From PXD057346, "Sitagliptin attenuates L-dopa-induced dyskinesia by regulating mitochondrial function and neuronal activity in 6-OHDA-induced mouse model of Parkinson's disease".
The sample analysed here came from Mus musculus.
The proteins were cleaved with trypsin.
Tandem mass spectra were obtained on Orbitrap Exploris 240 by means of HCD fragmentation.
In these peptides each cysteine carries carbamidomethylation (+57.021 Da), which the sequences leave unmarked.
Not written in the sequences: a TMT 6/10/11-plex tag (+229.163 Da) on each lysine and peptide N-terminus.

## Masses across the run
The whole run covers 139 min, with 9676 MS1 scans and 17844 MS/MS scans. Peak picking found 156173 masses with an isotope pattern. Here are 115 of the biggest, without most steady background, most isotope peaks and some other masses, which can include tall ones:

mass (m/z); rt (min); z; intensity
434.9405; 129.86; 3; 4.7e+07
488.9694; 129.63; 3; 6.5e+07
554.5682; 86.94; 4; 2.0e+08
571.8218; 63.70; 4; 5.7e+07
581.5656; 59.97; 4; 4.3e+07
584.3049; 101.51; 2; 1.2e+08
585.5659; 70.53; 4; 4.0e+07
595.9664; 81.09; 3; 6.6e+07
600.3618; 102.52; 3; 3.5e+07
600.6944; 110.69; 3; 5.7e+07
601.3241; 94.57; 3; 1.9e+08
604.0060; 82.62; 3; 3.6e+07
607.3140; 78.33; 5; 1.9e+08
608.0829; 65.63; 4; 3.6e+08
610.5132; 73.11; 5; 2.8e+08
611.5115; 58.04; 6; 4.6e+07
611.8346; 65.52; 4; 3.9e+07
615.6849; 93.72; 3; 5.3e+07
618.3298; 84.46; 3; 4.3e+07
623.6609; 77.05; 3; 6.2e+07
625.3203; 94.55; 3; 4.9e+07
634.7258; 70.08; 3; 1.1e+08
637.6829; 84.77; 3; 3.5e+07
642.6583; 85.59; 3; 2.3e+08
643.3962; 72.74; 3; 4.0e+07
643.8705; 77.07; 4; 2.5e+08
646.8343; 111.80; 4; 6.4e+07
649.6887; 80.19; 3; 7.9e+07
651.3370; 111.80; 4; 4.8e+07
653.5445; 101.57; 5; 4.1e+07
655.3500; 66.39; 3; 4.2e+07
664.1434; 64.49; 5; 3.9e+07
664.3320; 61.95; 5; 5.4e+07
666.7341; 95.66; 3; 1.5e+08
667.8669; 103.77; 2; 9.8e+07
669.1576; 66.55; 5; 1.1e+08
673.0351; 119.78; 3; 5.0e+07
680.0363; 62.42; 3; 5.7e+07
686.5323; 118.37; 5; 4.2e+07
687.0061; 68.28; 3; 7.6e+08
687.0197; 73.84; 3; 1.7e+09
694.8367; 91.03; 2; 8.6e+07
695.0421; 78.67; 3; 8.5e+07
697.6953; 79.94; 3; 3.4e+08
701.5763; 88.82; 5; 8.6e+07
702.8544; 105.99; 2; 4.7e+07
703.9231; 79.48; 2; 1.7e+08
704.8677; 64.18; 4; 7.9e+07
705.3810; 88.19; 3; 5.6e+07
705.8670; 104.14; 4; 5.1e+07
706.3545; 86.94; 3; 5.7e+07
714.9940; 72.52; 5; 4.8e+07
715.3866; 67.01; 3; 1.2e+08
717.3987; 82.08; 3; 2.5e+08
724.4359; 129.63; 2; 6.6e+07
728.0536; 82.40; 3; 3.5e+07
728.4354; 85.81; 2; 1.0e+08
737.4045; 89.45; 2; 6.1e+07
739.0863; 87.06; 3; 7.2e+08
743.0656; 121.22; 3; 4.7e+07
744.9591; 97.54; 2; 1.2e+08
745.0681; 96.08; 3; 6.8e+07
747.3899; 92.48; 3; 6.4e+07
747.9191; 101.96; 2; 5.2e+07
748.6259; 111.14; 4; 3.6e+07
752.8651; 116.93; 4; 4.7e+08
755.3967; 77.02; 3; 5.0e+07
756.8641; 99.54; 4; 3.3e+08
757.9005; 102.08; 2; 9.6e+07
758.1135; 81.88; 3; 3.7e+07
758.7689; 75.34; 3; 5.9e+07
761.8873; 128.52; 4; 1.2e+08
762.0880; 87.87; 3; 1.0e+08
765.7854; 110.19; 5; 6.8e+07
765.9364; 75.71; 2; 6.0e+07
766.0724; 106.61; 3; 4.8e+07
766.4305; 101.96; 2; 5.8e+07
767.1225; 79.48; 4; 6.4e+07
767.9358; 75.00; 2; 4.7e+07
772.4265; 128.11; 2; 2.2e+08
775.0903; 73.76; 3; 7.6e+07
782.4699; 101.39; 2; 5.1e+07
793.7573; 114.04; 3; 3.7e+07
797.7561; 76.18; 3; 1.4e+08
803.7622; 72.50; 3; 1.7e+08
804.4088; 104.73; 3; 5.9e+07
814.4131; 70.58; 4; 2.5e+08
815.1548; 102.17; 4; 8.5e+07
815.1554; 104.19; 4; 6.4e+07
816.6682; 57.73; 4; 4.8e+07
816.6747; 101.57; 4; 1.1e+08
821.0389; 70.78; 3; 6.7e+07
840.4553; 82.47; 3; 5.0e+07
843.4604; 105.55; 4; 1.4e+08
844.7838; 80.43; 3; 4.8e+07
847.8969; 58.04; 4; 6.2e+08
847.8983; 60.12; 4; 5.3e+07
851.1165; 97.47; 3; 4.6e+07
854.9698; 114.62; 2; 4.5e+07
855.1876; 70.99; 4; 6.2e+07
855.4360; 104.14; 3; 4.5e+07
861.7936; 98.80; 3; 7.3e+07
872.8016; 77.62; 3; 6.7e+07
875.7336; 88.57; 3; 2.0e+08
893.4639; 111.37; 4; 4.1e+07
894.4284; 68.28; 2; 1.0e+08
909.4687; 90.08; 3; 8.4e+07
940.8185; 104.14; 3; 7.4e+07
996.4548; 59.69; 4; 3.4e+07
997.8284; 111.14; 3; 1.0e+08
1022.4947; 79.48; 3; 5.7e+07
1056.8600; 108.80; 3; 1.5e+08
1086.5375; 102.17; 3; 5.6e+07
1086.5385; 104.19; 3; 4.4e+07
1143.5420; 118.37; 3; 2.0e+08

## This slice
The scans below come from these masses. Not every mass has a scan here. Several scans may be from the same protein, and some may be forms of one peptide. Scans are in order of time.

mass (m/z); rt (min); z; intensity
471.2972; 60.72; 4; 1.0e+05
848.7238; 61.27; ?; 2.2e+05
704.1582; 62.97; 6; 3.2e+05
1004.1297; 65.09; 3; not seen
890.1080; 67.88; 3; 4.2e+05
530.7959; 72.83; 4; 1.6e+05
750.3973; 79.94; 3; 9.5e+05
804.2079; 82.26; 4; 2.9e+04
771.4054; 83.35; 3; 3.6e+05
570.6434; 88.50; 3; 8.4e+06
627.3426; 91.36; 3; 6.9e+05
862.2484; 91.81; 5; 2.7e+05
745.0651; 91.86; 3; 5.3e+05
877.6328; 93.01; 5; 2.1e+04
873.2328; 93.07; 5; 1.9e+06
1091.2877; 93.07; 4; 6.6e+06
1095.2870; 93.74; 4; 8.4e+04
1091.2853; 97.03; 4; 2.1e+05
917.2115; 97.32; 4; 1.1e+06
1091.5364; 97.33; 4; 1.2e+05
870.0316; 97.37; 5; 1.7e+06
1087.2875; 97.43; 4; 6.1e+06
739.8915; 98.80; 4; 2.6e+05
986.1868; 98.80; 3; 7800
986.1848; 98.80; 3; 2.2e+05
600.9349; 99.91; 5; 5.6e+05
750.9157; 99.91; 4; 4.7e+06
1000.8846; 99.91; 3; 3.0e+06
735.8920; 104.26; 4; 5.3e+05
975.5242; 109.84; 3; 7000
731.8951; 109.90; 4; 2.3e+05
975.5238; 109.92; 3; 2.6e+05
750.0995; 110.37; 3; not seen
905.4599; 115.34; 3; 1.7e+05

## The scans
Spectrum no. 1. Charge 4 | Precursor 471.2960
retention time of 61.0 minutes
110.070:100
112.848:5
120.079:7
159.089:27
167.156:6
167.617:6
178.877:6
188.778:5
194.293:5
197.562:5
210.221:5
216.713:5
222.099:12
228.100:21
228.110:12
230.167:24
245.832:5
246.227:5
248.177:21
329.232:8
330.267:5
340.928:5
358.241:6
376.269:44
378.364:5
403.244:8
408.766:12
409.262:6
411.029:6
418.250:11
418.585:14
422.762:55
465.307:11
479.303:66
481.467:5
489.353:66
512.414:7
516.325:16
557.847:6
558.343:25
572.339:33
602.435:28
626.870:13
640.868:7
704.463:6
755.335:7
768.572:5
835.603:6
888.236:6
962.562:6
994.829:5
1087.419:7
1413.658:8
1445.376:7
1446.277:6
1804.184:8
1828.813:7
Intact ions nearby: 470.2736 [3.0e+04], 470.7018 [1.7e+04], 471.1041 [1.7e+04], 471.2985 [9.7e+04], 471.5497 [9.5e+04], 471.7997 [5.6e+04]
Peak identities: 110.070 imm. H | 159.089 imm. W | 230.167 whole tag | 358.241 b2^2 | 376.269 y1 | 422.762 b3^2 | 479.303 b4^2 | 489.353 y2 | 572.339 b5^2 | 602.435 y3 | 640.868 b6^2
Leading candidate: QKEIWHLLK
Match probability: 0.99
Source protein: Inhibitor of nuclear factor kappa-B kinase subunit alpha (Chuk, Q60680)

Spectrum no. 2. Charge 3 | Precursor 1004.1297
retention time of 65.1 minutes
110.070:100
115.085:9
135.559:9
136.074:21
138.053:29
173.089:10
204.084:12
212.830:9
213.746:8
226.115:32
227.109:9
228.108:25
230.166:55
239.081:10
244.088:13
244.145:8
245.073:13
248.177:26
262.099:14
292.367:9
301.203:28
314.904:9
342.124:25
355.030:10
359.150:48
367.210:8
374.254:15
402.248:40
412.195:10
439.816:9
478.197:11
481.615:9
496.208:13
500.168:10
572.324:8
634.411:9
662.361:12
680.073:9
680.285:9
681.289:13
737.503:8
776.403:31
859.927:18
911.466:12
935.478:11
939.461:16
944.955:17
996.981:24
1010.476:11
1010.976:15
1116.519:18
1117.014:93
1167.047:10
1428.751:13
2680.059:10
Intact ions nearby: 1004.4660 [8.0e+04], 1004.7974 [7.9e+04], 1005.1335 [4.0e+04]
Peak identities: 110.070 imm. H | 136.074 imm. Y | 226.115 int. PQ | 230.166 whole tag | 244.088 y2-H2O | 245.073 y2-NH3 | 262.099 y2 | 301.203 b1 | 342.124 y3-NH3 | 359.150 y3 | 374.254 a2 | 402.248 b2 | 478.197 y4-H2O | 496.208 y4 | 662.361 b4 | 680.285 y6 | 776.403 b5 | 911.466 a6 | 939.461 b6 | 944.955 b15^2 | 1010.476 b16^2 | 1010.976 b16^2 isotope | 1116.519 b18^2
Leading candidate: ATPYNYPVPVRDDGNMPDVPSHPQD
Match probability: 0.90
Source protein: NADH dehydrogenase [ubiquinone] 1 alpha subcomplex subunit 3 (Ndufa3, Q9CQ91)

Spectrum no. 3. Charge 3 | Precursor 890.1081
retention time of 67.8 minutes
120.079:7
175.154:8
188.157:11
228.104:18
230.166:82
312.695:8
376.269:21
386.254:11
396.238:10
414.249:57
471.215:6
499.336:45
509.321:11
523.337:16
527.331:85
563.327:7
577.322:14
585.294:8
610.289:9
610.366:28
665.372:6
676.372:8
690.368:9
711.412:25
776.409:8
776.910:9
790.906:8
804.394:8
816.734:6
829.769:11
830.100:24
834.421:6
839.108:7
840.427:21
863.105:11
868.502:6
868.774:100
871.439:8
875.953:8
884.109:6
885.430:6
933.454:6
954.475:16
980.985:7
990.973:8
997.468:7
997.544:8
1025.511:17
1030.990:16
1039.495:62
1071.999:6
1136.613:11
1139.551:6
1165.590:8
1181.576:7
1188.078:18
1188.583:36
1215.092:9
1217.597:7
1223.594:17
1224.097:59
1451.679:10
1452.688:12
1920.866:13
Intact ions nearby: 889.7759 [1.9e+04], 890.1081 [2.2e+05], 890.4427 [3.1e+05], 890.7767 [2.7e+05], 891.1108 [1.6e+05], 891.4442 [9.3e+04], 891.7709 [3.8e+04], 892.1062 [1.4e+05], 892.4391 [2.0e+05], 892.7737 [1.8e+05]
Peak identities: 120.079 imm. F | 230.166 whole tag | 376.269 y1 | 386.254 a2 | 396.238 b2-H2O | 414.249 b2 | 471.215 int. PPFE | 499.336 a3 | 509.321 b3-H2O | 523.337 y2 | 527.331 b3 | 577.322 b8^2 | 610.366 y3 | 690.368 b10^2 | 711.412 y4 | 868.502 b6 | 868.774 parent-CH4SO^3 | 871.439 y5 | 884.109 parent-H2O^3 | 954.475 y6-CH4SO | 997.544 b7 | 1025.511 y7-CH4SO | 1136.613 b8-NH3 | 1451.679 y11-CH4SO | 1452.688 y11-CH4SO isotope
Leading candidate: PSLPPFERPEAEAM[Oxidation]CTSFK
Match probability: 0.99
Source protein: Albumin (Alb, P07724)

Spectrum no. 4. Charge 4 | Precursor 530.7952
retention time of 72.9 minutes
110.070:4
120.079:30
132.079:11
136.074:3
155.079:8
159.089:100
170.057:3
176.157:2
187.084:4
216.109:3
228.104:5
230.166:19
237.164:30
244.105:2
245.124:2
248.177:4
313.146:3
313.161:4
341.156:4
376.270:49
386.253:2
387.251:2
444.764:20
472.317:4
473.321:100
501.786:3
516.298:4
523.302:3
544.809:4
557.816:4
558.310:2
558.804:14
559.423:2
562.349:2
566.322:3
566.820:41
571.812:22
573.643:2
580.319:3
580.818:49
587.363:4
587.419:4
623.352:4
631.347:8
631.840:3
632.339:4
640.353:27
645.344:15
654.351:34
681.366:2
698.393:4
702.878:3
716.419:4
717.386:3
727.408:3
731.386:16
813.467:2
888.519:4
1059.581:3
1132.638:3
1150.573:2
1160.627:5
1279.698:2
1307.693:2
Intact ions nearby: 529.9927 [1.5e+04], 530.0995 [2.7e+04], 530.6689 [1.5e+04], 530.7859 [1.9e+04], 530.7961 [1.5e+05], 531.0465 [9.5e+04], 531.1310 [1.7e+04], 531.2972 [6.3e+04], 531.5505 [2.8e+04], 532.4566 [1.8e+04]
Peak identities: 120.079 imm. F | 155.079 int. PG | 159.089 imm. W | 216.109 int. GW-CO | 230.166 whole tag | 237.164 y2^2 | 244.105 int. GW | 245.124 int. FP | 341.156 int. PGW | 376.270 y1 | 387.251 b2^2 | 444.764 b3^2 | 473.321 y2 | 501.786 b4^2 | 559.423 a1 | 571.812 b6-H2O^2 | 580.818 b6^2 | 587.419 b1 | 645.344 b7-H2O^2 | 654.351 b7^2 | 702.878 b8^2 | 716.419 y4 | 731.386 b9^2 | 813.467 y5 | 888.519 b3 | 1059.581 b5 | 1132.638 a6 | 1160.627 b6 | 1279.698 a7 | 1307.693 b7
Leading candidate: KWDNGTFPGWPK
Match probability: 0.99
Source protein: Splicing factor 3A subunit 3 (Sf3a3, Q9D554)

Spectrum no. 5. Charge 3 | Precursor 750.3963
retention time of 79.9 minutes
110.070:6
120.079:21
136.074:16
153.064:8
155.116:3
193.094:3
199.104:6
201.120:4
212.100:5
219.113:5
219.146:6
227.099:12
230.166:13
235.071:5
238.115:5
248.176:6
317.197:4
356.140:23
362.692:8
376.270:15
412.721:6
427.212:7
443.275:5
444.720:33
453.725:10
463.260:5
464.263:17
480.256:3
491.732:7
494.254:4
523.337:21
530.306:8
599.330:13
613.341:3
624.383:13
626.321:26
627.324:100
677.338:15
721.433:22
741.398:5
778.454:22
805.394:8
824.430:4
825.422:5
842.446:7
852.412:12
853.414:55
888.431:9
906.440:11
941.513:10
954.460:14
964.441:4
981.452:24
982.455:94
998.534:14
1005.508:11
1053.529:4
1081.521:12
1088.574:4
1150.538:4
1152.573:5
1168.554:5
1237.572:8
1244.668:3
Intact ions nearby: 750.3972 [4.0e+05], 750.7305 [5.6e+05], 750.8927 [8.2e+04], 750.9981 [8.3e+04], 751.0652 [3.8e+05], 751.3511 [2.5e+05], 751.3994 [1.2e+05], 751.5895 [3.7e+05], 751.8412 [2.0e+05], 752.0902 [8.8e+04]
Peak identities: 120.079 imm. F | 136.074 imm. Y | 230.166 whole tag | 376.270 y1 | 443.275 b2 | 523.337 y2 | 530.306 b3 | 613.341 b4-CH4SO | 624.383 y3 | 677.338 b4 | 721.433 y4 | 741.398 b5-CH4SO | 778.454 y5 | 805.394 b5 | 842.446 b6-CH4SO | 888.431 b6-H2O | 906.440 b6 | 941.513 y6 | 998.534 y7 | 1005.508 b7 | 1088.574 b8-CH4SO | 1152.573 b8 | 1244.668 y9
Leading candidate: VNSM[Oxidation]QTVFVGYGPTFK
Match probability: 0.99
Source protein: Autotaxin (Enpp2, Q9R1E6)

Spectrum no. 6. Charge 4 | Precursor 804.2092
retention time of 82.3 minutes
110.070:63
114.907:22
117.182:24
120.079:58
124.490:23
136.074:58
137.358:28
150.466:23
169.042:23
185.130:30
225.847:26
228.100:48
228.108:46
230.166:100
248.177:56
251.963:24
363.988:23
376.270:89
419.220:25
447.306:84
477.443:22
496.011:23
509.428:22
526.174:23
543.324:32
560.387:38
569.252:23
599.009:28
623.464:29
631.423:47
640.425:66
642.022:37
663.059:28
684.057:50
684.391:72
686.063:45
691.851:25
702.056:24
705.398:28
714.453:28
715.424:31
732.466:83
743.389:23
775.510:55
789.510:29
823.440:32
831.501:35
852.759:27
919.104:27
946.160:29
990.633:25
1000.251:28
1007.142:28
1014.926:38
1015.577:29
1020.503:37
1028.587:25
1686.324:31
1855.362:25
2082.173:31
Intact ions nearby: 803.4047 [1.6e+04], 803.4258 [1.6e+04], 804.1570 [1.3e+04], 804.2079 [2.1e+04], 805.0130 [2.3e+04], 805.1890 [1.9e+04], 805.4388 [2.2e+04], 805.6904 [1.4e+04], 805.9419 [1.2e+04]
Peak identities: 120.079 imm. F | 230.166 whole tag | 376.270 y1 | 447.306 y2 | 560.387 y3 | 631.423 y4 | 640.425 b7^2 | 684.057 b14^3 | 684.391 b14^3 isotope | 732.466 b9^2 | 831.501 y6
Leading candidate: RILNKPVPSLPNM[Oxidation]DSVFAEAIAK
Match probability: 0.90
Source protein: Peroxisomal bifunctional enzyme (Ehhadh, Q9DBM2)

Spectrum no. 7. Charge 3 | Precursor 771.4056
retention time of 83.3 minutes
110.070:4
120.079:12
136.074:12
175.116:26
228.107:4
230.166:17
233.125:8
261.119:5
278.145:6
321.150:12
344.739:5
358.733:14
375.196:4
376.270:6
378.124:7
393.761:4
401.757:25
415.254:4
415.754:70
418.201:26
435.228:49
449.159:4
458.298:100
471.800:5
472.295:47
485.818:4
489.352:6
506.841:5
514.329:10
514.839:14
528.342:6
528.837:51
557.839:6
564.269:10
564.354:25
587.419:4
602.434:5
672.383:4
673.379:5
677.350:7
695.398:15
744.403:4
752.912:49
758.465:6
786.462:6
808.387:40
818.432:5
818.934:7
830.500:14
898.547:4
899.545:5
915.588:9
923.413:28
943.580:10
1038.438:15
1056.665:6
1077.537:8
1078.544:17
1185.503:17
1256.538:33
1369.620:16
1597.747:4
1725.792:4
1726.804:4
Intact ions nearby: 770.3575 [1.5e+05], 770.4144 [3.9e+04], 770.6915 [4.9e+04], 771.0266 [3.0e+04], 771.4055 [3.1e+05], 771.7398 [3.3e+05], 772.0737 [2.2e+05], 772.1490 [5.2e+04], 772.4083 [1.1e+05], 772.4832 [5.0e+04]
Peak identities: 120.079 imm. F | 136.074 imm. Y | 175.116 y1 | 230.166 whole tag | 233.125 int. PY-CO | 261.119 int. PY | 321.150 y2-NH3 | 358.733 b2^2 | 378.124 int. FDD | 415.754 b3^2 | 418.201 y3-NH3 | 435.228 y3 | 449.159 int. AFDD | 472.295 b4^2 | 528.837 b5^2 | 564.269 y4 | 564.354 b6^2 | 587.419 b1 | 677.350 y5 | 695.398 b8^2 | 744.403 b9-NH3^2 | 752.912 b9^2 | 808.387 y6 | 818.432 b10^2 | 818.934 b10^2 isotope | 830.500 b3 | 915.588 a4 | 923.413 y7 | 943.580 b4 | 1038.438 y8 | 1056.665 b5 | 1185.503 y9 | 1256.538 y10 | 1369.620 y11 | 1725.792 y14 | 1726.804 y14 isotope
Leading candidate: KENIIAFDDMIEPYR
Match probability: 0.99
Source protein: Solute carrier family 12 member 2 (Slc12a2, P55012)

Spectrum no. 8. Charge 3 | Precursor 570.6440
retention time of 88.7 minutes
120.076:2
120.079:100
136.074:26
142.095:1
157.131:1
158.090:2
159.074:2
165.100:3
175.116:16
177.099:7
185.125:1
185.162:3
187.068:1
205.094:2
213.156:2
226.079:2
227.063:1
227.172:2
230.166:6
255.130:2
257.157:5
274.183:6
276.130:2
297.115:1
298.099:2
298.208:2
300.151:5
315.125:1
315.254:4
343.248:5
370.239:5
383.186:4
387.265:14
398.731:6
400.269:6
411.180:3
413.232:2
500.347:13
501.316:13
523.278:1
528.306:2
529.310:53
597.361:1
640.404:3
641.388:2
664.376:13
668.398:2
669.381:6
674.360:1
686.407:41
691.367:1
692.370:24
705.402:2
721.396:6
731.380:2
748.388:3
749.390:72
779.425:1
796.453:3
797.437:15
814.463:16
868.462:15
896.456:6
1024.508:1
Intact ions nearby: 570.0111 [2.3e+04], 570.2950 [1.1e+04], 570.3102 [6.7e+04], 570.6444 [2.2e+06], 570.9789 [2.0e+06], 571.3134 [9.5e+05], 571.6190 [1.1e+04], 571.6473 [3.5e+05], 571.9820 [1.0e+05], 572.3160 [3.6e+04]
Peak identities: 120.079 imm. F | 136.074 imm. Y | 157.131 int. AI-CO | 158.090 y1-NH3 | 159.074 int. GE-CO | 175.116 y1 | 177.099 int. GF-CO | 185.125 int. AI | 185.162 int. LV-CO | 187.068 int. GE | 205.094 int. GF | 213.156 int. LV | 227.172 int. IL | 230.166 whole tag | 257.157 y2-NH3 | 274.183 y2 | 276.130 int. FQ | 298.208 int. AIL | 300.151 int. N[Deamidated]AI | 315.125 int. QN[Deamidated]A | 315.254 a1 | 343.248 b1 | 370.239 y3-NH3 | 387.265 y3 | 400.269 b2 | 413.232 int. N[Deamidated]AIL | 500.347 y4 | 501.316 a3 | 529.310 b3 | 664.376 a4 | 669.381 y6-NH3 | 674.360 b4-H2O | 686.407 y6 | 692.370 b4 | 721.396 a5 | 731.380 b5-H2O | 749.390 b5 | 797.437 y7-NH3 | 814.463 y7 | 868.462 a6 | 896.456 b6 | 1024.508 b7
Leading candidate: LGEYGFQN[Deamidated]AILVR
Match probability: 0.75
Lower-ranked matches: LGEYGFQN[Deamidated]ALIVR [0.10]
Source protein: Albumin (Alb, P07724)

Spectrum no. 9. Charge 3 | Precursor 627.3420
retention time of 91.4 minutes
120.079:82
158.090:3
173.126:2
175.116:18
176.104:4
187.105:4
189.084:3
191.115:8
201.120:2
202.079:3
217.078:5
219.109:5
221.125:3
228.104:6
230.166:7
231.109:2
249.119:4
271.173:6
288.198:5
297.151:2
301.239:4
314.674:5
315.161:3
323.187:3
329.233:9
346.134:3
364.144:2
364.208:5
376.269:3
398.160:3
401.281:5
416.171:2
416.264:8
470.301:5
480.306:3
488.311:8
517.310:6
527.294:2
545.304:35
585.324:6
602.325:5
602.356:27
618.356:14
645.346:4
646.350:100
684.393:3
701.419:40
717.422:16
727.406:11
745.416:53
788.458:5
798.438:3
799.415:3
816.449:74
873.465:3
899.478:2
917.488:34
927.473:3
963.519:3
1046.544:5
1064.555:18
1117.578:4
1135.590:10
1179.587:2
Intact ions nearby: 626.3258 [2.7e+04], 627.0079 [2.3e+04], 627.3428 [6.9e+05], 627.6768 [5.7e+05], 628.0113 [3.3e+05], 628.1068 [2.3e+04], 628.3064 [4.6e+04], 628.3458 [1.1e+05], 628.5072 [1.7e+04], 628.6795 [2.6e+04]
Peak identities: 120.079 imm. F | 158.090 y1-NH3 | 173.126 int. TV-CO | 175.116 y1 | 189.084 int. SE-CO | 191.115 int. AF-CO | 201.120 int. TV | 202.079 int. NS | 217.078 int. SE | 219.109 int. AF | 221.125 int. FT-CO | 230.166 whole tag | 231.109 int. FT-H2O | 249.119 int. FT | 271.173 y2-NH3 | 288.198 y2 | 297.151 int. NSI-H2O | 301.239 a1 | 315.161 int. NSI | 329.233 b1 | 346.134 int. FTD-H2O | 364.144 int. FTD | 401.281 y3 | 416.171 int. DVNS | 416.264 b2 | 470.301 y4-H2O | 488.311 y4 | 517.310 a3 | 527.294 b3-H2O | 545.304 b3 | 585.324 y5-NH3 | 602.356 y5 | 618.356 a4 | 646.350 b4 | 684.393 y6-NH3 | 701.419 y6 | 717.422 a5 | 727.406 b5-H2O | 745.416 b5 | 798.438 y7-H2O | 799.415 y7-NH3 | 816.449 y7 | 899.478 y8-H2O | 917.488 y8 | 963.519 b7 | 1046.544 y9-H2O | 1064.555 y9 | 1117.578 y10-H2O | 1135.590 y10 | 1179.587 b9
Leading candidate: VSETVAFTDVNSILR
Match probability: 0.99
Source protein: Bifunctional glutamate/proline--tRNA ligase (Eprs1, Q8CGC7)

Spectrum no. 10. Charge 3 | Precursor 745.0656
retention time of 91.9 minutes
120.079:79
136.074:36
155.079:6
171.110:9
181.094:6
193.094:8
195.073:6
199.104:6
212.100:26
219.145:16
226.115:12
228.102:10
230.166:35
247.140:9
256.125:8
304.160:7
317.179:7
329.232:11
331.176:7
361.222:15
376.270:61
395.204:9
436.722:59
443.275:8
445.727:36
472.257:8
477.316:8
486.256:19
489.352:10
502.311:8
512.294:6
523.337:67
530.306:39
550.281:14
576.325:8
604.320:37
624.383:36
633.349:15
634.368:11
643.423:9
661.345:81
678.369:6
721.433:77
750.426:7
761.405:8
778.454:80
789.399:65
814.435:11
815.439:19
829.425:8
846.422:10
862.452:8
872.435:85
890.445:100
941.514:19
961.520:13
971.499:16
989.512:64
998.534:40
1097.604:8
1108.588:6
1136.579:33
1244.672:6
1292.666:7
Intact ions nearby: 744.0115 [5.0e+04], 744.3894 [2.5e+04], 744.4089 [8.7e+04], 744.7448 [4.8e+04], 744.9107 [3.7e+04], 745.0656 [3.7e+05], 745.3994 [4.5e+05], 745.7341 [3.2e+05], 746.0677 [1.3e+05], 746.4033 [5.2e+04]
Against scan 5, the neutral mass is about 15.99 Da lighter. Shared peaks include that scan's y1, y2, y3, y4, y5, y6, y7 and y9. Shifted by that mass: that scan's b4 to 661.345, b5 to 789.399, b6 to 890.445, b7 to 989.512, b8 to 1136.579.
Peak identities: 120.079 imm. F | 136.074 imm. Y | 155.079 int. GP | 171.110 int. PT-CO | 181.094 int. PT-H2O | 199.104 int. PT | 219.145 int. VF-CO | 230.166 whole tag | 247.140 int. VF | 256.125 int. GPT | 304.160 int. FVG | 329.232 b1 | 361.222 y4^2 | 376.270 y1 | 443.275 b2 | 502.311 a3 | 512.294 b3-H2O | 523.337 y2 | 530.306 b3 | 624.383 y3 | 633.349 a4 | 661.345 b4 | 721.433 y4 | 761.405 a5 | 778.454 y5 | 789.399 b5 | 862.452 a6 | 872.435 b6-H2O | 890.445 b6 | 941.514 y6 | 961.520 a7 | 971.499 b7-H2O | 989.512 b7 | 998.534 y7 | 1097.604 y8 | 1108.588 a8 | 1136.579 b8 | 1244.672 y9 | 1292.666 b10
Leading candidate: VNSMQTVFVGYGPTFK
Match probability: 0.99
Source protein: Autotaxin (Enpp2, Q9R1E6)

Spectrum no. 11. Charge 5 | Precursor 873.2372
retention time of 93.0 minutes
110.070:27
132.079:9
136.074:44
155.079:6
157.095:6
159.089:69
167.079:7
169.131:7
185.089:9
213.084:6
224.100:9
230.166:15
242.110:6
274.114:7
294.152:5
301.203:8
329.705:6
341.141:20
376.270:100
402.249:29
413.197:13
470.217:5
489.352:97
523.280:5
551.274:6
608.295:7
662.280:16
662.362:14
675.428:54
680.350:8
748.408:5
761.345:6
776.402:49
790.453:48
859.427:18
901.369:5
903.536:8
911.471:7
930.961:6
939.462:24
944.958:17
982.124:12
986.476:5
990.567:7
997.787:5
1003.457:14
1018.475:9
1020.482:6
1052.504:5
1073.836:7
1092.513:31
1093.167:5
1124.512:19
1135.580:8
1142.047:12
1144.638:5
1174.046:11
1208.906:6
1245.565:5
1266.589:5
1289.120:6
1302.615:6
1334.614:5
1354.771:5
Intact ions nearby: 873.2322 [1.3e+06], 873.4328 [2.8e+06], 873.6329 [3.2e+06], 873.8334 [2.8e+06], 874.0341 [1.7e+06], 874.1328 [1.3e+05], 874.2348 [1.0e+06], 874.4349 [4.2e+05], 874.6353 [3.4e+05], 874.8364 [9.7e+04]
Compared with scan 2, this peptide measures about 1351.78 Da heavier. The peaks in common include scan 2's b1, b2, b4, b5, b6 and b15^2.
Peak identities: 110.070 imm. H | 136.074 imm. Y | 155.079 int. GP | 157.095 int. PS-CO | 159.089 imm. W | 167.079 int. PS-H2O | 185.089 int. PS | 213.084 int. PD | 224.100 int. GPS-H2O | 230.166 whole tag | 242.110 int. GPS | 301.203 b1 | 329.705 y3-NH3^2 | 341.141 int. PQD | 376.270 y1 | 402.249 b2 | 413.197 int. PSLD | 489.352 y2 | 551.274 int. PQDPL | 608.295 int. PQDPLG | 662.280 int. PSHPQD | 662.362 b4 | 675.428 y3 | 748.408 a5 | 776.402 b5 | 790.453 y4 | 859.427 b13^2 | 903.536 y5 | 911.471 a6 | 939.462 b6 | 944.958 b15^2 | 990.567 y6 | 1003.457 b25^3 | 1018.475 b16^2 | 1092.513 b28^3 | 1124.512 b18^2 | 1135.580 b8 | 1144.638 y8 | 1174.046 b19^2 | 1334.614 b22^2 | 1354.771 y10
Leading candidate: ATPYNYPVPVRDDGNM[Oxidation]PDVPSHPQDPLGPSLDWLK
Match probability: 0.90
Source protein: NADH dehydrogenase [ubiquinone] 1 alpha subcomplex subunit 3 (Ndufa3, Q9CQ91)

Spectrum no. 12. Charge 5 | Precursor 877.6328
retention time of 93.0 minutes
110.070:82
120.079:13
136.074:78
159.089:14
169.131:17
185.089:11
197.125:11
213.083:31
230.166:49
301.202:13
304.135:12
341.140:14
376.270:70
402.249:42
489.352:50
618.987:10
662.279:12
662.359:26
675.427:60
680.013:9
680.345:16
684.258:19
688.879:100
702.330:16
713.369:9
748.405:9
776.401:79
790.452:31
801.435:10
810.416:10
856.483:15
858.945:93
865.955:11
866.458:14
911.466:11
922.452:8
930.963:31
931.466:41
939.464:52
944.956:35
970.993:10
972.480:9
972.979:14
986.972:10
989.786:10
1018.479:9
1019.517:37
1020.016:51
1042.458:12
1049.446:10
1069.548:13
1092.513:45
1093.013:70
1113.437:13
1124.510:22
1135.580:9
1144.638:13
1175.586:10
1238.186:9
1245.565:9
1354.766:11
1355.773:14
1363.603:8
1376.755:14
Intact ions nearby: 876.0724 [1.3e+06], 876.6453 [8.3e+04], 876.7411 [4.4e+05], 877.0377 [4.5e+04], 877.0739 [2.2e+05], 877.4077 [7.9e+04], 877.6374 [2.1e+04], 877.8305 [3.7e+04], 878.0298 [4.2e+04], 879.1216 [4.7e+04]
Peak identities: none
Leading candidate: unknown

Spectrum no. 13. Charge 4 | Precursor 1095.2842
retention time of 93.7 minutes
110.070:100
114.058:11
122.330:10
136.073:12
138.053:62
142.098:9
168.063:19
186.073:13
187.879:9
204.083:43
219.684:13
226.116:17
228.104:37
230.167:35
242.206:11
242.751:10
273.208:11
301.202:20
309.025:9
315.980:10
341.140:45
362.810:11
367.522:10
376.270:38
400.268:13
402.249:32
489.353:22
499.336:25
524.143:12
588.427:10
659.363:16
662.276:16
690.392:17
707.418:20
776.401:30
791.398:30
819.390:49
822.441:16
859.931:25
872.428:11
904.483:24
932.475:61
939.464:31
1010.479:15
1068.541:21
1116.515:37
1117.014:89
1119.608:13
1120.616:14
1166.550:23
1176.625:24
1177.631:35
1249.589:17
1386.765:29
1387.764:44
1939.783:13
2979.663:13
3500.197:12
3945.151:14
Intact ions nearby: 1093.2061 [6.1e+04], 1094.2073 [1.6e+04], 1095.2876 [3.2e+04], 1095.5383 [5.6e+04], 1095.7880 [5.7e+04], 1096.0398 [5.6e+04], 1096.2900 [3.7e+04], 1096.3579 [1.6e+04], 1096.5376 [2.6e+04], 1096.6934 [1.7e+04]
Peak identities: 110.070 imm. H | 136.073 imm. Y | 230.167 whole tag | 273.208 a1 | 301.202 b1 | 341.140 int. PQD | 376.270 y1 | 402.249 b2 | 489.353 y2 | 662.276 int. PSHPQD | 690.392 y3-NH3 | 707.418 y3 | 776.401 b5 | 822.441 y4 | 932.475 y14^2 | 939.464 b6 | 1010.479 b16^2 | 1116.515 b18^2 | 1117.014 b18^2 isotope | 1119.608 y7 | 1120.616 y7 isotope | 1176.625 y8 | 1177.631 y8 isotope | 1249.589 b21-NH3^2 | 1386.765 y10 | 1387.764 y10 isotope
Leading candidate: ATPYNYPVPVRDDGNMPDVPSHPQDPLGPSLDW[Dioxidation]LK
Match probability: 0.40
Source protein: NADH dehydrogenase [ubiquinone] 1 alpha subcomplex subunit 3 (Ndufa3, Q9CQ91), if the peptide is right

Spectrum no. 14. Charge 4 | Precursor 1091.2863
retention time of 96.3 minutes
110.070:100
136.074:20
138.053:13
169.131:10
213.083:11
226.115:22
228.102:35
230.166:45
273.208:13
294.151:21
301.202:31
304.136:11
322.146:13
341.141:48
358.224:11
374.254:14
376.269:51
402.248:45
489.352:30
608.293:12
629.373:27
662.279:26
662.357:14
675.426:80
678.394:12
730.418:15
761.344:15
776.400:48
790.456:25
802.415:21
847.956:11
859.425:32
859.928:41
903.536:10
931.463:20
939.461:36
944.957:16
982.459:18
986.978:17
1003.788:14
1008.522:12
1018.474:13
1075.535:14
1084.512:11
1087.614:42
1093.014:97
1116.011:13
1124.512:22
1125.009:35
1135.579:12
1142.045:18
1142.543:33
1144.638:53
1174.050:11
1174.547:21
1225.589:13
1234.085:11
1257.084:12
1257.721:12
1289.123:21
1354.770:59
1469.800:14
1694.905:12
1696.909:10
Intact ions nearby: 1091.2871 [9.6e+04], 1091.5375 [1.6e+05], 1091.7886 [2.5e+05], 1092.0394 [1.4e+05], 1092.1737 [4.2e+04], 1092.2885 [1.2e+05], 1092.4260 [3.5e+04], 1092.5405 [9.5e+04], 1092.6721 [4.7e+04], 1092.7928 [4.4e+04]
Same neutral mass as scan 11, in a different charge state, but 3 min later. Shared peaks include scan 11's b19^2, y1, y2, y3, y4, y5, y8 and y10.
Peak identities: 110.070 imm. H | 136.074 imm. Y | 213.083 int. PD | 226.115 int. PQ | 230.166 whole tag | 273.208 a1 | 301.202 b1 | 304.136 int. PSH-H2O | 322.146 int. PSH | 341.141 int. PQD | 374.254 a2 | 376.269 y1 | 402.248 b2 | 489.352 y2 | 608.293 int. PQDPLG | 662.279 int. PSHPQD | 662.357 b4 | 675.426 y3 | 776.400 b5 | 790.456 y4 | 847.956 y13^2 | 859.425 b13^2 | 859.928 b13^2 isotope | 903.536 y5 | 939.461 b6 | 944.957 b15^2 | 1008.522 y16^2 | 1018.474 b16^2 | 1087.614 y7 | 1124.512 b18^2 | 1125.009 b18^2 isotope | 1135.579 b8 | 1144.638 y8 | 1174.050 b19^2 | 1174.547 b19^2 isotope | 1257.084 b21-H2O^2 | 1257.721 y9 | 1354.770 y10 | 1469.800 y11 | 1694.905 y13
Leading candidate: ATPYNYPVPVRDDGNM[Oxidation]PDVPSHPQDPLGPSLDWLK
Match probability: 0.99
Source protein: NADH dehydrogenase [ubiquinone] 1 alpha subcomplex subunit 3 (Ndufa3, Q9CQ91)

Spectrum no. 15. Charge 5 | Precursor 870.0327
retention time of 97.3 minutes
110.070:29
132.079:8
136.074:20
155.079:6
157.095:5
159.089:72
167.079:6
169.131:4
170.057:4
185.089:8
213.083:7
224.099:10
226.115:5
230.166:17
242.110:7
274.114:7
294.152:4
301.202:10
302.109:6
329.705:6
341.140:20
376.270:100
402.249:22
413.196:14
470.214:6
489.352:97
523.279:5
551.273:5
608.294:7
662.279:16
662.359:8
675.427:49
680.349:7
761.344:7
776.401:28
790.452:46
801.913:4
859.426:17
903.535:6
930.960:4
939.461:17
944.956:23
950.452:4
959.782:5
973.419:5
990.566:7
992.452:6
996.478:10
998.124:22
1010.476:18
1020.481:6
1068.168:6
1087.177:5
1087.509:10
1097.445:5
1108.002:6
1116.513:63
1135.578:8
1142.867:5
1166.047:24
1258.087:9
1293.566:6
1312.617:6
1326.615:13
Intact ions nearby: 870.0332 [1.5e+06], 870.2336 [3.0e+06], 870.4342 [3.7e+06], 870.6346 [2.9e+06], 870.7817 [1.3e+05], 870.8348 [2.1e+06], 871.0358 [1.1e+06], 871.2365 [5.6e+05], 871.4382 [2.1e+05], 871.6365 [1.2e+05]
Against scan 14, the neutral mass is about 15.99 Da lighter. Recurring here: that scan's b8, b13^2, b15^2, y1, y2, y3, y4 and y5. Shifted by that mass, divided by the ion's charge: scan 14's b16^2 to 1010.476, b18^2 to 1116.513, b19^2 to 1166.047.
Peak identities: 110.070 imm. H | 136.074 imm. Y | 155.079 int. GP | 157.095 int. PS-CO | 159.089 imm. W | 167.079 int. PS-H2O | 185.089 int. PS | 213.083 int. PD | 224.099 int. GPS-H2O | 226.115 int. PQ | 230.166 whole tag | 242.110 int. GPS | 274.114 int. DW-CO | 301.202 b1 | 302.109 int. DW | 329.705 y3-NH3^2 | 341.140 int. PQD | 376.270 y1 | 402.249 b2 | 413.196 int. PSLD | 489.352 y2 | 551.273 int. PQDPL | 608.294 int. PQDPLG | 662.279 int. PSHPQD | 662.359 b4 | 675.427 y3 | 776.401 b5 | 790.452 y4 | 801.913 b12^2 | 859.426 b13^2 | 903.535 y5 | 939.461 b6 | 944.956 b15^2 | 959.782 b24^3 | 990.566 y6 | 998.124 b25^3 | 1010.476 b16^2 | 1068.168 b27^3 | 1087.177 b28^3 | 1087.509 b28^3 isotope | 1108.002 b18-NH3^2 | 1116.513 b18^2 | 1135.578 b8 | 1166.047 b19^2 | 1258.087 b21^2 | 1326.615 b22^2
Leading candidate: ATPYNYPVPVRDDGNMPDVPSHPQDPLGPSLDWLK
Match probability: 0.99
Source protein: NADH dehydrogenase [ubiquinone] 1 alpha subcomplex subunit 3 (Ndufa3, Q9CQ91)

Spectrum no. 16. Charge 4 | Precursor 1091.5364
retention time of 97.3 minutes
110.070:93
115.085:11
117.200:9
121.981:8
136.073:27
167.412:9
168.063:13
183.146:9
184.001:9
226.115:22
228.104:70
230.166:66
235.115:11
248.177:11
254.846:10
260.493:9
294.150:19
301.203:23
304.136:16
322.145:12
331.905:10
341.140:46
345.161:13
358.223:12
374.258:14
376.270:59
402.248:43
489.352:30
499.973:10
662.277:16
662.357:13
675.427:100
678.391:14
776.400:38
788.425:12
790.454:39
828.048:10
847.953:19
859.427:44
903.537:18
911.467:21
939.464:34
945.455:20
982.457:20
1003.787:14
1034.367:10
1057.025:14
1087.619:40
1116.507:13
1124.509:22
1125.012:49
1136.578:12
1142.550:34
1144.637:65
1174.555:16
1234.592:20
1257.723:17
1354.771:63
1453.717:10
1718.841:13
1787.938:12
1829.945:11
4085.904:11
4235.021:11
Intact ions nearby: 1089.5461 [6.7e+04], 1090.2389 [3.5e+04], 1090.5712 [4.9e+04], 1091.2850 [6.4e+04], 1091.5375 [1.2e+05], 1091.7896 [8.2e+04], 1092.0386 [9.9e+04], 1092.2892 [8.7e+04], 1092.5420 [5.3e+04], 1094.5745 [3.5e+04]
Compared with scan 11, the neutral mass is about 0.97 Da heavier. Recurring here: scan 11's b13^2, y1, y2, y3, y4, y5, y8 and y10. Shifted by that mass, divided by the ion's charge: that scan's b15^2 to 945.455, b18^2 to 1125.012, b25^3 to 1003.787.
Peak identities: 110.070 imm. H | 136.073 imm. Y | 226.115 int. PQ | 230.166 whole tag | 235.115 int. HP | 301.203 b1 | 304.136 int. PSH-H2O | 322.145 int. PSH | 341.140 int. PQD | 374.258 a2 | 376.270 y1 | 402.248 b2 | 489.352 y2 | 662.277 int. PSHPQD | 662.357 b4 | 675.427 y3 | 776.400 b5 | 790.454 y4 | 847.953 y13^2 | 859.427 b13^2 | 903.537 y5 | 911.467 a6 | 939.464 b6 | 945.455 b15^2 | 1003.787 b25^3 | 1087.619 y7 | 1125.012 b18^2 | 1144.637 y8 | 1234.592 y31^3 | 1257.723 y9 | 1354.771 y10
Leading candidate: ATPYNYPVPVRDDGN[Deamidated]M[Oxidation]PDVPSHPQDPLGPSLDWLK
Match probability: 0.85
Source protein: NADH dehydrogenase [ubiquinone] 1 alpha subcomplex subunit 3 (Ndufa3, Q9CQ91)

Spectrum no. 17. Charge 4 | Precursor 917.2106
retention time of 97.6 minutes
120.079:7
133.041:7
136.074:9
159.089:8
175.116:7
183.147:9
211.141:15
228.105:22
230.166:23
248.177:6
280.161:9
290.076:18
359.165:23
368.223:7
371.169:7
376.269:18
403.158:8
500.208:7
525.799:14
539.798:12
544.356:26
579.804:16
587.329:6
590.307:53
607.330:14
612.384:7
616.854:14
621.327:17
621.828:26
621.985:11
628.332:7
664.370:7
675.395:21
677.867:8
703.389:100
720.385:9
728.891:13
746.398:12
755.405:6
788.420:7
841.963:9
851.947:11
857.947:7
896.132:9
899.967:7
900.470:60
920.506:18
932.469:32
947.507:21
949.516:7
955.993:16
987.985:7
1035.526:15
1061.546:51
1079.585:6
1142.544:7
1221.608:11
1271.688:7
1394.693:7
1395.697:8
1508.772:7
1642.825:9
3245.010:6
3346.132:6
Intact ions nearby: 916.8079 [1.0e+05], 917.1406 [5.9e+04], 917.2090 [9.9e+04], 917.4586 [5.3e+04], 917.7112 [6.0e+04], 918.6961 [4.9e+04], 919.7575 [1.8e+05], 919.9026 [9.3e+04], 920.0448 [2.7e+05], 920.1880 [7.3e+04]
Peak identities: 120.079 imm. F | 133.041 imm. C(cam) | 230.166 whole tag | 359.165 int. PFN | 371.169 int. CIP | 376.269 y1 | 403.158 int. LCE | 500.208 int. PLCE | 544.356 y3 | 590.307 b3 | 616.854 y7^2 | 621.985 y13^3 | 675.395 a4 | 703.389 b4 | 746.398 y9^2 | 900.470 y13-CH4SO^2 | 932.469 y13^2 | 947.507 b6 | 987.985 y14-NH3^2 | 1061.546 b7 | 1271.688 b9
Leading candidate: SLCIPFNPLCELQPGAM[Oxidation]CVCGKNPAK as its M+1 isotope
Match probability: 0.65
Lower-ranked matches: SLCIPFNPLCELQP[Oxidation]GAMCVCGKNPAK as its M+1 isotope [0.20]
Source protein: Bifunctional glutamate/proline--tRNA ligase (Eprs1, Q8CGC7)

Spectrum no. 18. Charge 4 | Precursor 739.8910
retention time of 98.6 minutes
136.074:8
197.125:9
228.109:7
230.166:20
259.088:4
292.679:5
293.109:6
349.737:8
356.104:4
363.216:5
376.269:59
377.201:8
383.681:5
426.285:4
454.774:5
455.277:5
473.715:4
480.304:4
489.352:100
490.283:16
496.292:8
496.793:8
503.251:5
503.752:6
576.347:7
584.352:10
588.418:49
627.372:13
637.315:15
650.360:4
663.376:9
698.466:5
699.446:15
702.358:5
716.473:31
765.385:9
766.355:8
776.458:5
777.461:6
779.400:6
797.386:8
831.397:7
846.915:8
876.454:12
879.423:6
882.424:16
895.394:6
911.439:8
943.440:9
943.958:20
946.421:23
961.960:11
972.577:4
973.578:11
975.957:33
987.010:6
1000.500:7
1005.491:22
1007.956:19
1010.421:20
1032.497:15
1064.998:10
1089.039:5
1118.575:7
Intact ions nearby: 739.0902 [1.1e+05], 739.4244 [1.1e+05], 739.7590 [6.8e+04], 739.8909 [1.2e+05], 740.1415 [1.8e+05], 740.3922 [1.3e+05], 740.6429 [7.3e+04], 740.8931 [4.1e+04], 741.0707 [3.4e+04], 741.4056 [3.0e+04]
Peak identities: 136.074 imm. Y | 230.166 whole tag | 259.088 int. EE | 293.109 int. YE | 376.269 y1 | 377.201 b1 | 426.285 b2-CH4SO | 489.352 y2 | 490.283 b2 | 584.352 int. PEK | 588.418 y3 | 637.315 b3 | 650.360 int. EKY | 698.466 y4-H2O | 699.446 y4-NH3 | 702.358 b4-CH4SO | 716.473 y4 | 766.355 b4 | 779.400 int. EKYE | 797.386 b9^2 | 831.397 b5-CH4SO | 876.454 int. PEKYE | 895.394 b5 | 943.440 b11^2 | 946.421 b6-CH4SO | 1005.491 int. PEKYEE | 1007.956 b12^2 | 1010.421 b6
Leading candidate: M[Oxidation]LM[Oxidation]EEDPEKYEELLQVIK
Match probability: 0.99
Source protein: NADPH-dependent 3-demethoxyubiquinone 3-hydroxylase, mitochondrial (Coq7, P97478)
Likely also present: IHFPLATYAPVISAEK, charge 3, m/z 739.09; its peaks: 480.304 b2 | 576.347 y3 | 627.372 b3 | 663.376 y4 | 776.458 y5 | 972.577 y7

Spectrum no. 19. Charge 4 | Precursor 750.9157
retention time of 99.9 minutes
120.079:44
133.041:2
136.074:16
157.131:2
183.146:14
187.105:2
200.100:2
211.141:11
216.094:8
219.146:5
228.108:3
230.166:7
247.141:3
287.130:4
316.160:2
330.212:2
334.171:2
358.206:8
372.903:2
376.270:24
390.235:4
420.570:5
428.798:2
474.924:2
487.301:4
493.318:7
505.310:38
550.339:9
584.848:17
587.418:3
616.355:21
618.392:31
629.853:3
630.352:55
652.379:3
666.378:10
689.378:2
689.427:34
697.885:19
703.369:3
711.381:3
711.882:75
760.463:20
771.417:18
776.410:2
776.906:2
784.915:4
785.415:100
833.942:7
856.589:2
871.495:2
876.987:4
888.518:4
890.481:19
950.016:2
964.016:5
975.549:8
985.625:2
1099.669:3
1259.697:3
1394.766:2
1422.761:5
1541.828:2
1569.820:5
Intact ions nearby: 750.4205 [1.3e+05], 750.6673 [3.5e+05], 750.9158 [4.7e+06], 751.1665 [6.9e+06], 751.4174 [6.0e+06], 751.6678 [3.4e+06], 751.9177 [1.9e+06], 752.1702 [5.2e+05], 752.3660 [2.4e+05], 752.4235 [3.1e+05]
Peak identities: 120.079 imm. F | 133.041 imm. C(cam) | 136.074 imm. Y | 183.146 int. PI-CO | 187.105 int. VS | 200.100 int. QA | 211.141 int. PI | 216.094 int. SQ | 219.146 int. FV-CO | 230.166 whole tag | 247.141 int. FV | 287.130 int. SQA | 316.160 int. FVS-H2O | 334.171 int. FVS | 358.206 int. FPI | 376.270 y1 | 428.798 b4^2 | 487.301 y2-H2O | 493.318 b5^2 | 505.310 y2 | 550.339 b6^2 | 587.418 b1 | 618.392 y3 | 630.352 b7^2 | 689.427 y4 | 703.369 b8-NH3^2 | 711.882 b8^2 | 760.463 y5 | 776.410 b9-H2O^2 | 776.906 b9-NH3^2 | 785.415 b9^2 | 833.942 b10^2 | 856.589 b4 | 871.495 y6-NH3 | 888.518 y6 | 890.481 b11^2 | 964.016 b12^2 | 975.549 y7 | 985.625 b5 | 1099.669 b6 | 1259.697 b7 | 1394.766 a8 | 1422.761 b8 | 1541.828 a9 | 1569.820 b9
Leading candidate: KLGVENCYFPIFVSQAALEK
Match probability: 0.99
Source protein: Bifunctional glutamate/proline--tRNA ligase (Eprs1, Q8CGC7)

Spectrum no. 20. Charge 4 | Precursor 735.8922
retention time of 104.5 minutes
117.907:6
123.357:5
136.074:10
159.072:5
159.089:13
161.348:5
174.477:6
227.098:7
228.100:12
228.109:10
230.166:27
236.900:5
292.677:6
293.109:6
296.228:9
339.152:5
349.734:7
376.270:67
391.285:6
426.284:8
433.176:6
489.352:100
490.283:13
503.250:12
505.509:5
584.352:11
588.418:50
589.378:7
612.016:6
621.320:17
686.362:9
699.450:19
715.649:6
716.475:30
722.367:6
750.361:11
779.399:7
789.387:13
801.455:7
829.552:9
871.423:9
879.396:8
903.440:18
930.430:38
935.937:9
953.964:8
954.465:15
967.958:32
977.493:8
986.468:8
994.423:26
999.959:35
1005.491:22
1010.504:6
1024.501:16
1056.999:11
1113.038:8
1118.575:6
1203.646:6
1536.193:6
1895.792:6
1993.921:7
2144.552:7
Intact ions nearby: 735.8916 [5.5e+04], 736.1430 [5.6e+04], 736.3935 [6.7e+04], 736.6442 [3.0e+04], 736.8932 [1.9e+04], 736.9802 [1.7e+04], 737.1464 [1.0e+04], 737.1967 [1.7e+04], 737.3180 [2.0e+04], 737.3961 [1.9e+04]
Compared with scan 18, the neutral mass is about 16.00 Da lighter. Recurring here: scan 18's b2, y1, y2, y3 and y4. Moved by the same mass, divided by the ion's charge: that scan's b3 to 621.320, b4 to 750.361, b5 to 879.396, b6 to 994.423, b9^2 to 789.387.
Peak identities: 136.074 imm. Y | 227.098 int. PE | 230.166 whole tag | 293.109 int. YE | 376.270 y1 | 426.284 b2-CH4SO | 489.352 y2 | 490.283 b2 | 584.352 int. PEK | 588.418 y3 | 621.320 b3 | 686.362 b4-CH4SO | 699.450 y4-NH3 | 716.475 y4 | 722.367 a4 | 750.361 b4 | 779.399 int. EKYE | 789.387 b9^2 | 829.552 y5 | 879.396 b5 | 930.430 b6-CH4SO | 994.423 b6 | 999.959 b12^2 | 1005.491 int. PEKYEE | 1113.038 b14^2
Leading candidate: M[Oxidation]LMEEDPEKYEELLQVIK
Match probability: 0.98
Source protein: NADPH-dependent 3-demethoxyubiquinone 3-hydroxylase, mitochondrial (Coq7, P97478)

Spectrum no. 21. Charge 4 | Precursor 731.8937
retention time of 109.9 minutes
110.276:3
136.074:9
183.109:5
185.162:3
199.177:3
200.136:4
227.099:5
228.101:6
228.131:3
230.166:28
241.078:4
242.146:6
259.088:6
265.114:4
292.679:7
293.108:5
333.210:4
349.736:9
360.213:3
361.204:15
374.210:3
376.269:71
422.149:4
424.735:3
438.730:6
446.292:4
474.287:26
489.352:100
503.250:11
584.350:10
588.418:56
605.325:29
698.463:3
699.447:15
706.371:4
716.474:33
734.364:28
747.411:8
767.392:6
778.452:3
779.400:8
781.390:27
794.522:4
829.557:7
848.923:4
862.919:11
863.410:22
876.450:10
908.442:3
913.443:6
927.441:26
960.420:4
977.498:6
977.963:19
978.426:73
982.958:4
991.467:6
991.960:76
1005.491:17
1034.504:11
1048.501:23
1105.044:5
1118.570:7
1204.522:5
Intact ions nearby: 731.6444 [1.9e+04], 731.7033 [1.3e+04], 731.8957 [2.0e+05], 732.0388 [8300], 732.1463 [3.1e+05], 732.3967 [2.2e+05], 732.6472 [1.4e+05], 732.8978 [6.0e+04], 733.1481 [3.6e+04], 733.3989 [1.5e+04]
Relative to scan 20, the neutral mass is about 15.99 Da lighter. Recurring here: scan 20's y1, y2, y3, y4 and y5. Shifted by that mass: that scan's b2 to 474.287, b3 to 605.325, b4 to 734.364, b5 to 863.410, b6 to 978.426.
Peak identities: 136.074 imm. Y | 200.136 int. QV-CO | 227.099 int. PE | 228.131 int. QV | 230.166 whole tag | 241.078 int. EE-H2O | 242.146 int. LQ | 259.088 int. EE | 265.114 int. YE-CO | 293.108 int. YE | 333.210 a1 | 361.204 b1 | 376.269 y1 | 422.149 int. YEE | 446.292 a2 | 474.287 b2 | 489.352 y2 | 584.350 int. PEK | 588.418 y3 | 605.325 b3 | 698.463 y4-H2O | 699.447 y4-NH3 | 706.371 a4 | 716.474 y4 | 734.364 b4 | 747.411 int. PEKY | 779.400 int. EKYE | 781.390 b9^2 | 829.557 y5 | 862.919 b10^2 | 863.410 b5 | 876.450 int. PEKYE | 927.441 b11^2 | 960.420 b6-H2O | 978.426 b6 | 982.958 b12-H2O^2 | 991.960 b12^2 | 1005.491 int. PEKYEE | 1048.501 b13^2 | 1105.044 b14^2 | 1204.522 b8
Leading candidate: MLMEEDPEKYEELLQVIK
Match probability: 0.99
Source protein: NADPH-dependent 3-demethoxyubiquinone 3-hydroxylase, mitochondrial (Coq7, P97478)

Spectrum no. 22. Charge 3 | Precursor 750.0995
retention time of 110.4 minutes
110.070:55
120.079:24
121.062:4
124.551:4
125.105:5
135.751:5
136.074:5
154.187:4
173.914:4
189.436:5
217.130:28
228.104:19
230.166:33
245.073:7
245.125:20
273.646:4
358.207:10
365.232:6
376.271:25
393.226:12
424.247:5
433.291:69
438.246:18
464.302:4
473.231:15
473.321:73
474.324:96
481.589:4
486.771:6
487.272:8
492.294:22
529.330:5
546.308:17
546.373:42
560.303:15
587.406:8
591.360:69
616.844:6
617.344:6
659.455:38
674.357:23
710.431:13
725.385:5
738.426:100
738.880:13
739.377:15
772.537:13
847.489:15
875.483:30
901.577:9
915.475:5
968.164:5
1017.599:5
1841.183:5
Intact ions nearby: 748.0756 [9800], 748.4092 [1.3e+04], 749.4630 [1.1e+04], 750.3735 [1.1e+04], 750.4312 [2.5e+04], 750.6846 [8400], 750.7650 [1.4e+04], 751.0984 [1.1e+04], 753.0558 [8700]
Peak identities: 110.070 imm. H | 120.079 imm. F | 136.074 imm. Y | 217.130 int. PF-CO | 230.166 whole tag | 245.073 int. DE | 245.125 int. PF | 358.207 int. PFL | 365.232 a1 | 376.271 y1 | 393.226 b1 | 433.291 y2 | 438.246 b5^2 | 464.302 a2 | 473.231 int. PFLD | 486.771 b6^2 | 492.294 b2 | 546.373 y3 | 560.303 b7^2 | 591.360 b3 | 616.844 b8^2 | 617.344 b8^2 isotope | 659.455 y4 | 674.357 b9^2 | 710.431 a4 | 738.426 b4 | 738.880 b10^2 | 739.377 b10^2 isotope | 772.537 y5 | 847.489 a5 | 875.483 b5 | 901.577 y6
Leading candidate: YVVFHPFLDEILIGK
Match probability: 0.99
Source protein: DNA-directed RNA polymerase III subunit RPC8 (Polr3h, Q9D2C6)

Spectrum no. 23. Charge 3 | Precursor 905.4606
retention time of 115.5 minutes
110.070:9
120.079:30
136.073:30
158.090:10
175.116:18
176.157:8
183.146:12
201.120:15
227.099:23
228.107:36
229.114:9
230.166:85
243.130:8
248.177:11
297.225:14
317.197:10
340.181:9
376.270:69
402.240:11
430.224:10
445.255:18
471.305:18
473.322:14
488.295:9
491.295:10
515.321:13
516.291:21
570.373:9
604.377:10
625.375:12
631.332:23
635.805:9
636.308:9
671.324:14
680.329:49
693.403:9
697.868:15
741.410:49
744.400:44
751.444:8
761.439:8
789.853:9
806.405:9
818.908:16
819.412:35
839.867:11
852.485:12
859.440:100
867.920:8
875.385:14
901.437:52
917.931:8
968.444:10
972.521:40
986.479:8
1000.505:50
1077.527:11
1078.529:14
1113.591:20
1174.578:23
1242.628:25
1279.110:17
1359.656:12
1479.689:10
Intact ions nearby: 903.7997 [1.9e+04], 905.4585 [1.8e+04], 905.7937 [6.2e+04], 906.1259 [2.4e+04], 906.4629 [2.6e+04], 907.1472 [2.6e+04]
Peak identities: 158.090 y1-NH3 | 175.116 y1 | 230.166 whole tag | 340.181 int. PEI | 402.240 y4 | 471.305 b2 | 515.321 y5 | 631.332 b3 | 741.410 y7 | 819.412 y15-H2O^2 | 859.440 b5 | 901.437 y8 | 972.521 b6 | 1000.505 y9 | 1113.591 y10 | 1174.578 b8 | 1242.628 y11 | 1359.656 b10
Leading candidate: LQCLDLSDNALEIVCPEIGGLR
Match probability: 0.99
Source protein: Leucine-rich repeat-containing protein 28 (Lrrc28, Q3TX51)

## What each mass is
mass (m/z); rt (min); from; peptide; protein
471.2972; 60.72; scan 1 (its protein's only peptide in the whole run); QKEIWHLLK; Chuk (rests on one peptide)
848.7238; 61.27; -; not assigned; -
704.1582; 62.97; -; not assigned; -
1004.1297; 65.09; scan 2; ATPYNYPVPVRDDGNMPDVPSHPQD; Ndufa3
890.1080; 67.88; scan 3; PSLPPFERPEAEAM[Oxidation]CTSFK; Alb
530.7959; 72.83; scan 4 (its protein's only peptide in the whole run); KWDNGTFPGWPK; Sf3a3 (rests on one peptide)
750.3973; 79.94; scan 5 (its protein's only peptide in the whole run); VNSM[Oxidation]QTVFVGYGPTFK; Enpp2 (rests on one peptide)
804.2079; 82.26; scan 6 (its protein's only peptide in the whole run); RILNKPVPSLPNM[Oxidation]DSVFAEAIAK; Ehhadh (rests on one peptide)
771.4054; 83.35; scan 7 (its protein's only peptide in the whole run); KENIIAFDDMIEPYR; Slc12a2 (rests on one peptide)
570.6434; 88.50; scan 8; LGEYGFQN[Deamidated]AILVR (I or L uncertain); Alb
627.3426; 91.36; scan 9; VSETVAFTDVNSILR; Eprs1
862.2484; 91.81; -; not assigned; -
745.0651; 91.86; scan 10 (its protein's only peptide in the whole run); VNSMQTVFVGYGPTFK; Enpp2 (rests on one peptide)
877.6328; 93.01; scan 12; not assigned; -
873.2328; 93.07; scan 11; ATPYNYPVPVRDDGNM[Oxidation]PDVPSHPQDPLGPSLDWLK; Ndufa3
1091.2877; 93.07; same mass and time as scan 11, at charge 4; ATPYNYPVPVRDDGNM[Oxidation]PDVPSHPQDPLGPSLDWLK; Ndufa3
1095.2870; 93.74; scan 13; ATPYNYPVPVRDDGNMPDVPSHPQDPLGPSLDW[Dioxidation]LK (only a guess); Ndufa3, if the peptide is right
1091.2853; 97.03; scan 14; ATPYNYPVPVRDDGNM[Oxidation]PDVPSHPQDPLGPSLDWLK; Ndufa3
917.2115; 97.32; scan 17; SLCIPFNPLCELQPGAM[Oxidation]CVCGKNPAK as its M+1 isotope (site uncertain); Eprs1
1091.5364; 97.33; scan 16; ATPYNYPVPVRDDGN[Deamidated]M[Oxidation]PDVPSHPQDPLGPSLDWLK; Ndufa3
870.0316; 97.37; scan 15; ATPYNYPVPVRDDGNMPDVPSHPQDPLGPSLDWLK; Ndufa3
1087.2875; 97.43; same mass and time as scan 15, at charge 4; ATPYNYPVPVRDDGNMPDVPSHPQDPLGPSLDWLK; Ndufa3
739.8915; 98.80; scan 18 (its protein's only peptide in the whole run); M[Oxidation]LM[Oxidation]EEDPEKYEELLQVIK; Coq7 (rests on one peptide)
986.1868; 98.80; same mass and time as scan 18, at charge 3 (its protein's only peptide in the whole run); M[Oxidation]LM[Oxidation]EEDPEKYEELLQVIK; Coq7 (rests on one peptide)
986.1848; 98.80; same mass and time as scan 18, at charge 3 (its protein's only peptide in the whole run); M[Oxidation]LM[Oxidation]EEDPEKYEELLQVIK; Coq7 (rests on one peptide)
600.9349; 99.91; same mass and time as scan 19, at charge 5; KLGVENCYFPIFVSQAALEK; Eprs1
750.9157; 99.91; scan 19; KLGVENCYFPIFVSQAALEK; Eprs1
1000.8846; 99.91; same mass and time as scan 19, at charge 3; KLGVENCYFPIFVSQAALEK; Eprs1
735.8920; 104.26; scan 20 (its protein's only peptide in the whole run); M[Oxidation]LMEEDPEKYEELLQVIK; Coq7 (rests on one peptide)
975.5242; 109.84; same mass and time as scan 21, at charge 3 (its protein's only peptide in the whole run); MLMEEDPEKYEELLQVIK; Coq7 (rests on one peptide)
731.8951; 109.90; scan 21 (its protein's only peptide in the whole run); MLMEEDPEKYEELLQVIK; Coq7 (rests on one peptide)
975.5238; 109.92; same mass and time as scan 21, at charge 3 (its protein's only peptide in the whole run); MLMEEDPEKYEELLQVIK; Coq7 (rests on one peptide)
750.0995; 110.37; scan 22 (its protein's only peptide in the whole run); YVVFHPFLDEILIGK; Polr3h (rests on one peptide)
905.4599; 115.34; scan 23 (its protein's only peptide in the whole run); LQCLDLSDNALEIVCPEIGGLR; Lrrc28 (rests on one peptide)

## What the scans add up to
- Scans 2, 11, 14, 15 and 16: 2 peptides of NADH dehydrogenase [ubiquinone] 1 alpha subcomplex subunit 3 (Ndufa3, Q9CQ91). These scans cover residues 48-82 of its 84 residues. Scan 13 may belong here too.
- Scans 3 and 8: 2 peptides of Albumin (Alb, P07724). These scans cover residues 134-152 and 422-434 of its 608 residues.
- Scans 9, 17 and 19: 3 peptides of Bifunctional glutamate/proline--tRNA ligase (Eprs1, Q8CGC7). These scans cover residues 42-56, 1070-1089 and 1478-1503 of its 1512 residues.